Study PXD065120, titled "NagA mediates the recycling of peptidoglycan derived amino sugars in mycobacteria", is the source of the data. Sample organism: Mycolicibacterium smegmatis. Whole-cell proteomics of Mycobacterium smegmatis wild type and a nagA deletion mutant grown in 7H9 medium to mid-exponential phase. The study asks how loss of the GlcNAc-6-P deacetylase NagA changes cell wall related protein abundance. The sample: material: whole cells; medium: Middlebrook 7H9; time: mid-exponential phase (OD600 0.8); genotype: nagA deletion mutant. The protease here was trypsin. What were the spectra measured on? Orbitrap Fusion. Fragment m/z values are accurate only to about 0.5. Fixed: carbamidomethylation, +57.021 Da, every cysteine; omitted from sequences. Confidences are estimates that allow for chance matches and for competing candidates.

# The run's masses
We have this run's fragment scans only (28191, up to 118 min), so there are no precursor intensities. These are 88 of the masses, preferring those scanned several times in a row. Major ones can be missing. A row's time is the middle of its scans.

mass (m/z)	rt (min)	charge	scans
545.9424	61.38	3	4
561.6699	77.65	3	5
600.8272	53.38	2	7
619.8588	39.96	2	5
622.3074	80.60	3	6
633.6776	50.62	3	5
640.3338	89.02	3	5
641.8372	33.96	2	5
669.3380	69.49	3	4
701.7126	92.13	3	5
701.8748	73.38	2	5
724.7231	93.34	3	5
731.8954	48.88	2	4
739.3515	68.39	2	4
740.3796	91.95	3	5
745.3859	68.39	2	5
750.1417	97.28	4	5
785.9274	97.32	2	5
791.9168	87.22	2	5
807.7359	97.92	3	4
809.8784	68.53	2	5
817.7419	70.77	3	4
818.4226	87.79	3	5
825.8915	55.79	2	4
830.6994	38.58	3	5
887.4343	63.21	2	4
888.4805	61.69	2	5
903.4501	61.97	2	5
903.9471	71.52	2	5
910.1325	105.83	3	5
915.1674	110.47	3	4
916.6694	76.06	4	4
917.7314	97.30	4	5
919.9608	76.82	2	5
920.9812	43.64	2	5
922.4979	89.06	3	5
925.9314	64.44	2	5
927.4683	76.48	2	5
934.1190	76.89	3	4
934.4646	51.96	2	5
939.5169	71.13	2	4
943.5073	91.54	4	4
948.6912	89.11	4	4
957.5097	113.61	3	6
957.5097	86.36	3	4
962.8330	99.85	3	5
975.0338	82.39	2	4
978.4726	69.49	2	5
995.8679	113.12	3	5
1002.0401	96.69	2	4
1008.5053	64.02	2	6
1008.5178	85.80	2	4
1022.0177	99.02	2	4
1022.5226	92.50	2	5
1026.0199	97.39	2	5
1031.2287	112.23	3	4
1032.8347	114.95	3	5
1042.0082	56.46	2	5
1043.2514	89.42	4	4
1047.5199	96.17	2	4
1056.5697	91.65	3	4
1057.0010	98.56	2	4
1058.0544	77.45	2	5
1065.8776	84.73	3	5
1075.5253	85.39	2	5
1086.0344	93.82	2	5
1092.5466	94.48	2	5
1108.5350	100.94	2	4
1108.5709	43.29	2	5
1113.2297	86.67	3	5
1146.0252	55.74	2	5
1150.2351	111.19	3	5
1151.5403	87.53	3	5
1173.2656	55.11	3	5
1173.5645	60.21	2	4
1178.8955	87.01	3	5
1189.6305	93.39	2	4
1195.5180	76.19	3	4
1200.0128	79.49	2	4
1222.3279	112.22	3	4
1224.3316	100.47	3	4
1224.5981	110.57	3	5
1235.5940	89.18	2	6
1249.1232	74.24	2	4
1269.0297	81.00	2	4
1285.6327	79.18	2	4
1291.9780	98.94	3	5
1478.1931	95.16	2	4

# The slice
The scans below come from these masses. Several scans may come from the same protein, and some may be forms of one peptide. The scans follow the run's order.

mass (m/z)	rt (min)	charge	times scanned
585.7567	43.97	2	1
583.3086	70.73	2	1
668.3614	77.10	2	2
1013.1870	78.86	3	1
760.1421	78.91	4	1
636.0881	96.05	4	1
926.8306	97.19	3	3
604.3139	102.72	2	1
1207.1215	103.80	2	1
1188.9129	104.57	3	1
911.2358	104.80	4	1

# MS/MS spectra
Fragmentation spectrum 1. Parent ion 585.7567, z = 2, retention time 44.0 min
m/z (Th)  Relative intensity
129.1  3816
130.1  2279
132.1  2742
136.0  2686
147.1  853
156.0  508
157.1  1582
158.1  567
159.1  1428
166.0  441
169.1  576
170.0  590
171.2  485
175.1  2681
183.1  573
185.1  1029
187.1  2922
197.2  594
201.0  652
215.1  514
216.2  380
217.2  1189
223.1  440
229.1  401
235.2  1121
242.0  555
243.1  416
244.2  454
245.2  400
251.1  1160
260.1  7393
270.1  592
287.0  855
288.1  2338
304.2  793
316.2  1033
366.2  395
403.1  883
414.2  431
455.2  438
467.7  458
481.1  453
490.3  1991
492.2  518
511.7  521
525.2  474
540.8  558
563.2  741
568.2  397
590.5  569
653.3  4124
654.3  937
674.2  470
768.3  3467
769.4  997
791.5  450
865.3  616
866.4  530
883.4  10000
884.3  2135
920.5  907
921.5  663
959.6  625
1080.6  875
Interpreted peaks: {"175.1": "y1 +R", "304.2": "y2 +E", "490.3": "y4 +SV", "653.3": "y5 +Y", "768.3": "y6 +D", "883.4": "y7 +D", "288.1": "b2 +TW", "403.1": "b3 +D", "157.1": "y1-H2O", "287.0": "y2-NH3", "865.3": "y7-H2O", "270.1": "b2-H2O", "260.1": "a2", "136.0": "imm. Y", "159.1": "imm. W", "654.3": "y5 iso1", "769.4": "y6 iso1", "884.3": "y7 iso1"}
Best match: TWDDYSVER
Probability correct: 99%
Source protein: DNA protection during starvation protein (dps, A0R692)

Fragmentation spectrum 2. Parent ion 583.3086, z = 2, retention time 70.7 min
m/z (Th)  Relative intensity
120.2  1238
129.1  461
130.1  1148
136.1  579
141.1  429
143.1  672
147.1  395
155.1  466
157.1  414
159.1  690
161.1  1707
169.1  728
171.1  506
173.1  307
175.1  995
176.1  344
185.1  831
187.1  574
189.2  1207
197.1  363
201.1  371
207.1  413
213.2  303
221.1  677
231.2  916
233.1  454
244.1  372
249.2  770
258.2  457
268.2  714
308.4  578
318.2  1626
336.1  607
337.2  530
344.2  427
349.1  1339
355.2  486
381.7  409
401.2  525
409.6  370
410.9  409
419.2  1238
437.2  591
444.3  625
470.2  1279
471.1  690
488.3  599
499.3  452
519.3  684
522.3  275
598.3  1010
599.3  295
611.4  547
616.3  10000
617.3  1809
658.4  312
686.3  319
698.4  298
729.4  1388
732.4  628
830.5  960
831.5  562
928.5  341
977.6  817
Interpreted peaks: {"147.1": "y1 +K", "349.1": "y3 +SD", "519.3": "y5 +GL", "616.3": "y6 +P", "729.4": "y7 +I", "830.5": "y8 +T", "977.6": "y9 +F", "189.2": "b2 +TS", "336.1": "b3 +F", "437.2": "b4 +T", "129.1": "y1-H2O", "130.1": "y1-NH3", "244.1": "y2-H2O", "444.3": "y4-H2O", "598.3": "y6-H2O", "171.1": "b2-H2O", "318.2": "b3-H2O", "419.2": "b4-H2O", "686.3": "b7-H2O", "161.1": "a2", "522.3": "a5", "120.2": "imm. F", "617.3": "y6 iso1", "831.5": "y8 iso1"}
Best match: TSFTIPGLSDK
Probability correct: 99%
Source protein: DNA protection during starvation protein (dps, A0R692)

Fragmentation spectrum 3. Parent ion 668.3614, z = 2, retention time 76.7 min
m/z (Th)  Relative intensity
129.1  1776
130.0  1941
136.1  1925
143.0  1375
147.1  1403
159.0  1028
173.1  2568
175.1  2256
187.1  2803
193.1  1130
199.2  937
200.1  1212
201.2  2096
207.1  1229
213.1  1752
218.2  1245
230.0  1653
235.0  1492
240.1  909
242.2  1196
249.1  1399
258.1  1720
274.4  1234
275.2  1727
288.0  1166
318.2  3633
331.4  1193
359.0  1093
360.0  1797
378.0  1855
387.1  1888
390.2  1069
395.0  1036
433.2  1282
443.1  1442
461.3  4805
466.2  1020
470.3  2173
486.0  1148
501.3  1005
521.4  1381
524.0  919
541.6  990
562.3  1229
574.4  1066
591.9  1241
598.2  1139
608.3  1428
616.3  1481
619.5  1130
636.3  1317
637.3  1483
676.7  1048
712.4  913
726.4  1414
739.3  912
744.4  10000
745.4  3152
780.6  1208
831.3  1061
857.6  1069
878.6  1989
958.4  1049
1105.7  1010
Interpreted peaks: {"147.1": "y1 +K", "275.2": "y2 +K", "390.2": "y3 +D", "744.4": "y7", "857.6": "y8 +I", "958.4": "y9 +T", "1105.7": "y10 +F", "378.0": "b3 +(+42.01)-TSF", "129.1": "y1-H2O", "726.4": "y7-H2O", "213.1": "b2-H2O", "360.0": "b3-H2O", "461.3": "b4-H2O", "574.4": "b5-H2O", "745.4": "y7 iso1"}
Best match: (+42.01)-TSFTIPGLSDKK
Probability correct: 99%
Source protein: DNA protection during starvation protein (dps, A0R692)

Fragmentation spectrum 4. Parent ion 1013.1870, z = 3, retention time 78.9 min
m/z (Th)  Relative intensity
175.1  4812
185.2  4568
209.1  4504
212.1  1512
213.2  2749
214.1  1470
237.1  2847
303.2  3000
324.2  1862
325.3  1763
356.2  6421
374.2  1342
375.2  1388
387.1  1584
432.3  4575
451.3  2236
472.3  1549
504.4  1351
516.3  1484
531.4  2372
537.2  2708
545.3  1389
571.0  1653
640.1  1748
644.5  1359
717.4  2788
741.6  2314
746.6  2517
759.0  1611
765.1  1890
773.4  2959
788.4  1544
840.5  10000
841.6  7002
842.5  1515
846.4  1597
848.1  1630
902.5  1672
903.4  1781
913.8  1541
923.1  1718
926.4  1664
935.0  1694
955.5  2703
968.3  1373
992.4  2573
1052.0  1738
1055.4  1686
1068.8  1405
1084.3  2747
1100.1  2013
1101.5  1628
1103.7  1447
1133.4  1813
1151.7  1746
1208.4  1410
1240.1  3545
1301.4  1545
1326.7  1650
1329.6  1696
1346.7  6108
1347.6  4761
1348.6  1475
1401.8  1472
Interpreted peaks: {"175.1": "y1 +R", "516.3": "y4 +ELV", "840.5": "y7 +PQV", "955.5": "y8 +D", "741.6": "y12 2+", "1055.4": "y18 2+", "1133.4": "y20 2+ +VG", "1240.1": "y22 2+ +NV", "237.1": "b2 +HV", "374.2": "b3 +H", "773.4": "b6 +WNV", "571.0": "b10 2+", "644.5": "b11 2+ +F", "356.2": "b3-H2O", "209.1": "a2", "387.1": "y3 or b6 2+", "841.6": "y7 iso1"}
Best match: HVHWNVVGPNFIGVHEM(+15.99)IDPQVELVR
Probability correct: 99%
Source protein: DNA protection during starvation protein (dps, A0R692)

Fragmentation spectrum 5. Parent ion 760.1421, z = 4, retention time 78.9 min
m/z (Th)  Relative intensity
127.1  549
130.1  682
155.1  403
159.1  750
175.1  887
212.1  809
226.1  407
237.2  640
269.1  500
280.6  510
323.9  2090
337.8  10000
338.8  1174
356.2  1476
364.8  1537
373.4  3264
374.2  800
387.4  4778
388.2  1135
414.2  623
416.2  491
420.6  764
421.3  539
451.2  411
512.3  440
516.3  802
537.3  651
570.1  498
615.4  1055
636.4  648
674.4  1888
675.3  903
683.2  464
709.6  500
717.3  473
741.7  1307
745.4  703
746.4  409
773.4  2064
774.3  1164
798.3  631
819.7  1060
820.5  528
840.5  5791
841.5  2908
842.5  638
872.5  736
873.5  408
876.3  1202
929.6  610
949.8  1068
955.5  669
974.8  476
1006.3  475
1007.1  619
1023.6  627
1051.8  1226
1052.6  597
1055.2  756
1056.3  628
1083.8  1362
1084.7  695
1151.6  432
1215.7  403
The same neutral mass as scan 4, in a different charge state and at about the same time. The peaks in common include that scan's b2, b6, y1, y4, y7, y8, y12 2+ and y18 2+.
Interpreted peaks: {"175.1": "y1 +R", "387.4": "y3 +LV", "516.3": "y4 +E", "615.4": "y5 +V", "840.5": "y7 +PQ", "955.5": "y8 +D", "1215.7": "y10 +M(+15.99)I", "741.7": "y12 2+ +HE", "819.7": "y14 2+ +GV", "876.3": "y15 2+ +I", "949.8": "y16 2+ +F", "1055.2": "y18 2+ +PN", "1083.8": "y19 2+ +G", "237.2": "b2 +HV", "674.4": "b5 +HWN", "337.8": "b5 2+", "773.4": "b6 +V", "872.5": "b7 +V", "929.6": "b8 +G", "356.2": "b3-H2O", "745.4": "a6", "159.1": "imm. W", "388.2": "y3 iso1", "675.3": "b5 iso1", "774.3": "b6 iso1", "841.5": "y7 iso1", "873.5": "b7 iso1"}
Best match: HVHWNVVGPNFIGVHEM(+15.99)IDPQVELVR
Probability correct: 99%
Source protein: DNA protection during starvation protein (dps, A0R692)

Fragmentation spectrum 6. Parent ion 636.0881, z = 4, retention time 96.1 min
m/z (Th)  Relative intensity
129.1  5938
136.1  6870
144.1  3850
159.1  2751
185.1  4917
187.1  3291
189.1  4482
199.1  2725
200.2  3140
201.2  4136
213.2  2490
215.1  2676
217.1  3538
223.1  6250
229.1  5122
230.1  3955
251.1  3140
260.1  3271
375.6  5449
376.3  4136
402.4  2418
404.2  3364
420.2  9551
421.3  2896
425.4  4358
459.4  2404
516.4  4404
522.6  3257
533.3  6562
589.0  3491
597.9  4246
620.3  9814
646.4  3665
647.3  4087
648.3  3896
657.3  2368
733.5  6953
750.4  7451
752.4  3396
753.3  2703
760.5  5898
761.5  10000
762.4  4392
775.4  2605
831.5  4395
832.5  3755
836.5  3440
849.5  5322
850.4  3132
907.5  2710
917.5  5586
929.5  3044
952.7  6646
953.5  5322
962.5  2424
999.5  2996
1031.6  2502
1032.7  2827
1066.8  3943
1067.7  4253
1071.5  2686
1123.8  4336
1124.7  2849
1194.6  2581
Interpreted peaks: {"404.2": "y3 +TRK", "761.5": "y6 +IED", "917.5": "y8 +GV", "459.4": "y8 2+", "1031.6": "y9 +N", "1194.6": "y10 +Y", "647.3": "y11 2+ +V", "217.1": "b2 +DT", "836.5": "b8", "907.5": "b9 +A", "129.1": "y1-H2O", "199.1": "b2-H2O", "189.1": "a2", "136.1": "imm. Y", "762.4": "y6 iso1"}
Best match: DTVQAHLAALDLVYNGVIEDTRK
Probability correct: 99%
Source protein: DNA protection during starvation protein (dps, A0R692)

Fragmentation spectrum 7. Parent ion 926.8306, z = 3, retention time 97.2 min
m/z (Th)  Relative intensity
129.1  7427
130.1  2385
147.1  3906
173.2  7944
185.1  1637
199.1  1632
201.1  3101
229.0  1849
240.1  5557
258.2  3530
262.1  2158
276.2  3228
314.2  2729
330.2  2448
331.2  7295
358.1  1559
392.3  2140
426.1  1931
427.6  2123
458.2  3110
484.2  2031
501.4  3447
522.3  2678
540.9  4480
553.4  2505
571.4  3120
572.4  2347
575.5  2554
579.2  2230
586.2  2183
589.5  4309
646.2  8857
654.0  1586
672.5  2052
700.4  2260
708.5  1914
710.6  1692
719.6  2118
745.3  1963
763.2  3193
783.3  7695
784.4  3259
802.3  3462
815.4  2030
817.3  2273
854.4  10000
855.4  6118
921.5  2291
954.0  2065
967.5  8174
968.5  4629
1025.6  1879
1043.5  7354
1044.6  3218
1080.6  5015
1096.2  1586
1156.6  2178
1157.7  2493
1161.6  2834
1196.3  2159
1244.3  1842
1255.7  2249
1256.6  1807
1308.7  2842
Interpreted peaks: {"147.1": "y1 +K", "276.2": "y2 +E", "646.2": "y6", "783.3": "y7 +H", "392.3": "y7 2+", "854.4": "y8 +A", "967.5": "y9 +I", "484.2": "y9 2+", "1080.6": "y10 +L", "1308.7": "y12 +DL", "817.3": "y22 3+", "201.1": "b2 +SI", "330.2": "b3 +E", "458.2": "b4 +K", "571.4": "b5 +L", "700.4": "b6 +E", "815.4": "b7 +D", "1043.5": "b9 +LD", "522.3": "b9 2+", "1156.6": "b10 +L", "1255.7": "b11 +V", "129.1": "y1-H2O", "954.0": "b17-H2O 2+", "173.2": "a2", "784.4": "y7 iso1", "855.4": "y8 iso1", "968.5": "y9 iso1", "1044.6": "b9 iso1", "1256.6": "b11 iso1"}
Best match: SIEKLEDLDLVSQDLLIAHAGELEK
Probability correct: 99%
Source protein: DNA protection during starvation protein (dps, A0R692)

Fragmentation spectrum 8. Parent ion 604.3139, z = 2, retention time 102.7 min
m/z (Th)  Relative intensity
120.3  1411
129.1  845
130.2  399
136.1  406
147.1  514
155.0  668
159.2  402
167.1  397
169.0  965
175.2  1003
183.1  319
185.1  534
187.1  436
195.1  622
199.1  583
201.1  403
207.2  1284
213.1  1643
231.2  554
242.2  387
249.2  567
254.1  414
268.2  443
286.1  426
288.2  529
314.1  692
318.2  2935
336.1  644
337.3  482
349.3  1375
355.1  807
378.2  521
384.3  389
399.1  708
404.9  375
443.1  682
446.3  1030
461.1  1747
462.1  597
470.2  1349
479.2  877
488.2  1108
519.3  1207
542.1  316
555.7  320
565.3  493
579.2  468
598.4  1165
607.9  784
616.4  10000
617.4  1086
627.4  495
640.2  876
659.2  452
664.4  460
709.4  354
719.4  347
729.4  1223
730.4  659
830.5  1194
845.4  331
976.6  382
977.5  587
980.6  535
Compared with scan 2, this peptide measures about 42.01 Da heavier. The peaks in common include that scan's y1, y3, y5, y6, y7, y8 and y9. Shifted by that mass: that scan's b2 to 231.2, b3 to 378.2, b4 to 479.2.
Interpreted peaks: {"147.1": "y1 +K", "349.3": "y3 +SD", "519.3": "y5 +GL", "616.4": "y6 +P", "729.4": "y7 +I", "830.5": "y8 +T", "977.5": "y9 +F", "231.2": "b2 +(+42.01)-TS", "378.2": "b3 +F", "479.2": "b4 +T", "129.1": "y1-H2O", "213.1": "b2-H2O", "120.3": "imm. F", "617.4": "y6 iso1", "730.4": "y7 iso1"}
Best match: (+42.01)-TSFTIPGLSDK
Probability correct: 99%
Source protein: DNA protection during starvation protein (dps, A0R692)

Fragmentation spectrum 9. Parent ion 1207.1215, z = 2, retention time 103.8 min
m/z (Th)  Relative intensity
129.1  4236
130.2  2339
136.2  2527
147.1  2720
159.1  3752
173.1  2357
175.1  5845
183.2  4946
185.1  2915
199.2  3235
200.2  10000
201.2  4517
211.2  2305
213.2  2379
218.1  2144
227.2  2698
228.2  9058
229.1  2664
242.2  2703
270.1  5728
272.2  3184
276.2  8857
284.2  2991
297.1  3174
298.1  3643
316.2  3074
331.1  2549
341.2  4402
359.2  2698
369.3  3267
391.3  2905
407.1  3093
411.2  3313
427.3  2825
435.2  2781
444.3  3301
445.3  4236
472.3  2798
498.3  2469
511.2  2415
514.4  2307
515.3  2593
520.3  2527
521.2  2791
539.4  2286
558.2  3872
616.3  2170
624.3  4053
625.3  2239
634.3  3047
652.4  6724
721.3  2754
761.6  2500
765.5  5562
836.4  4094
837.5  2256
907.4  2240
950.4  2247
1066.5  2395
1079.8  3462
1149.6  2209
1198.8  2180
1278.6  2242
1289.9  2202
Against scan 6, the neutral mass is about 128.09 Da lighter. Recurring here: scan 6's b8 and b9. Moved by the same mass: that scan's y3 to 276.2 (y2 here), y10 to 1066.5 (y9 here).
Interpreted peaks: {"175.1": "y1 +R", "276.2": "y2 +T", "391.3": "y3 +D", "520.3": "y4 +E", "1066.5": "y9", "1278.6": "y11 +LV", "1149.6": "y21 2+", "316.2": "b3 +DTV", "444.3": "b4 +Q", "515.3": "b5 +A", "652.4": "b6 +H", "765.5": "b7 +L", "836.4": "b8 +A", "907.4": "b9 +A", "616.3": "y5-NH3", "199.2": "b2-H2O", "298.1": "b3-H2O", "427.3": "b4-NH3", "498.3": "b5-NH3", "634.3": "b6-H2O", "624.3": "a6", "136.2": "imm. Y", "837.5": "b8 iso1"}
Best match: DTVQAHLAALDLVYNGVIEDTR
Probability correct: 99%
Source protein: DNA protection during starvation protein (dps, A0R692)

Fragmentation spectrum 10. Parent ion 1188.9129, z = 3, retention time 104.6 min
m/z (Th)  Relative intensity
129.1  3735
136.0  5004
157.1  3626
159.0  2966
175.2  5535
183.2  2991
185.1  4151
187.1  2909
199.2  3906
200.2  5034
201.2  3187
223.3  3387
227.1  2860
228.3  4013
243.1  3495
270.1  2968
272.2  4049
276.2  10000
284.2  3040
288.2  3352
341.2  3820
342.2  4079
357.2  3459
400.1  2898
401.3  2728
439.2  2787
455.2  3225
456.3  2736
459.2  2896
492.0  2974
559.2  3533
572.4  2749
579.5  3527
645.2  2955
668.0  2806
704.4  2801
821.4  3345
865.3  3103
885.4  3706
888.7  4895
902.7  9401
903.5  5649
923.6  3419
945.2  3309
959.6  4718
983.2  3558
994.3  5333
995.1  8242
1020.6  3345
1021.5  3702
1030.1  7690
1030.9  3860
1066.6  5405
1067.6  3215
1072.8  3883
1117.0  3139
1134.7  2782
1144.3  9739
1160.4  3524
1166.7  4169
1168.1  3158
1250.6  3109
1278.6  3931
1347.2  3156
Against scan 9, this peptide measures about 1151.49 Da heavier. The peaks in common include scan 9's y1, y2, y9 and y11.
Interpreted peaks: {"175.2": "y1 +R", "276.2": "y2 +T", "903.5": "y8", "1066.6": "y9 +Y", "1278.6": "y11 +LV", "288.2": "b2 +TW", "902.7": "b15 2+", "1030.1": "b18 2+ +LAA", "1144.3": "b20 2+ +LD", "270.1": "b2-H2O", "1250.6": "b22 2+ or b10-NH3", "136.0": "imm. Y", "159.0": "imm. W", "1067.6": "y9 iso1"}
Best match: TWDDYSVERDTVQAHLAALDLVYNGVIEDTR
Probability correct: 90%
Source protein: DNA protection during starvation protein (dps, A0R692)

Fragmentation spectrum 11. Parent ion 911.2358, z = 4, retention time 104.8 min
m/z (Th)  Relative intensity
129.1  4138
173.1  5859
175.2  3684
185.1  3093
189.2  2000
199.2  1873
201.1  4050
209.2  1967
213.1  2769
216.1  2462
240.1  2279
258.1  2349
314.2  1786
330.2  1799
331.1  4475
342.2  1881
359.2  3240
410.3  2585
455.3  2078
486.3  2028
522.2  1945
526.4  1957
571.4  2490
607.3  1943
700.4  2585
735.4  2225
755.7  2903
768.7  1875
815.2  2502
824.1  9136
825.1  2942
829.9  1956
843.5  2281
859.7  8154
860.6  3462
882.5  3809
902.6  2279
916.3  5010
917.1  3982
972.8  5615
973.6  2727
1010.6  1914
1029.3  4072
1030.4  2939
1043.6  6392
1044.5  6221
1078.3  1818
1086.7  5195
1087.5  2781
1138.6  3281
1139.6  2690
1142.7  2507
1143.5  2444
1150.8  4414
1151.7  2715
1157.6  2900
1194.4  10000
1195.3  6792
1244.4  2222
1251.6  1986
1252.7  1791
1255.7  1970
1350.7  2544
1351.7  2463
Compared with scan 7, this peptide measures about 863.44 Da heavier. Recurring here: scan 7's b2, b3, b5, b6, b9, b9 2+ and b11. Shifted by that mass, divided by the ion's charge: scan 7's y1 to 1010.6 (y7 here), y7 2+ to 824.1 (y13 2+ here), y9 2+ to 916.3 (y15 2+ here).
Interpreted peaks: {"175.2": "y1 +R", "607.3": "y4 +WFV", "735.4": "y5 +Q", "882.5": "y6 +F", "1010.6": "y7 +K", "755.7": "y12 2+", "824.1": "y13 2+ +H", "859.7": "y14 2+ +A", "916.3": "y15 2+ +I", "972.8": "y16 2+ +L", "1029.3": "y17 2+ +L", "1086.7": "y18 2+ +D", "1150.8": "y19 2+ +Q", "1194.4": "y20 2+ +S", "201.1": "b2 +SI", "330.2": "b3 +E", "571.4": "b5 +KL", "700.4": "b6 +E", "1043.6": "b9 +DLD", "522.2": "b9 2+", "1255.7": "b11 +LV", "1138.6": "b10-H2O", "173.1": "a2"}
Best match: SIEKLEDLDLVSQDLLIAHAGELEKFQWFVR
Probability correct: 99%
Source protein: DNA protection during starvation protein (dps, A0R692)

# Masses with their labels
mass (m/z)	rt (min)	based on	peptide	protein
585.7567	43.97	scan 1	TWDDYSVER	dps
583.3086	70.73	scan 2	TSFTIPGLSDK	dps
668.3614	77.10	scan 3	(+42.01)-TSFTIPGLSDKK	dps
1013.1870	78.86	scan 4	HVHWNVVGPNFIGVHEM(+15.99)IDPQVELVR	dps
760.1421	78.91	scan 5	HVHWNVVGPNFIGVHEM(+15.99)IDPQVELVR	dps
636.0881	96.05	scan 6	DTVQAHLAALDLVYNGVIEDTRK	dps
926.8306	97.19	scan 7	SIEKLEDLDLVSQDLLIAHAGELEK	dps
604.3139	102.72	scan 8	(+42.01)-TSFTIPGLSDK	dps
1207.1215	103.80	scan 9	DTVQAHLAALDLVYNGVIEDTR	dps
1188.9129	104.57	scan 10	TWDDYSVERDTVQAHLAALDLVYNGVIEDTR	dps
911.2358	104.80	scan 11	SIEKLEDLDLVSQDLLIAHAGELEKFQWFVR	dps

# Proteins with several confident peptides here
- Scans 1, 2, 3, 4, 5, 6, 7, 8, 9, 10 and 11: 9 peptides of DNA protection during starvation protein (dps, A0R692). These scans cover residues 2-13, 37-62 and 91-153 of its 183 residues.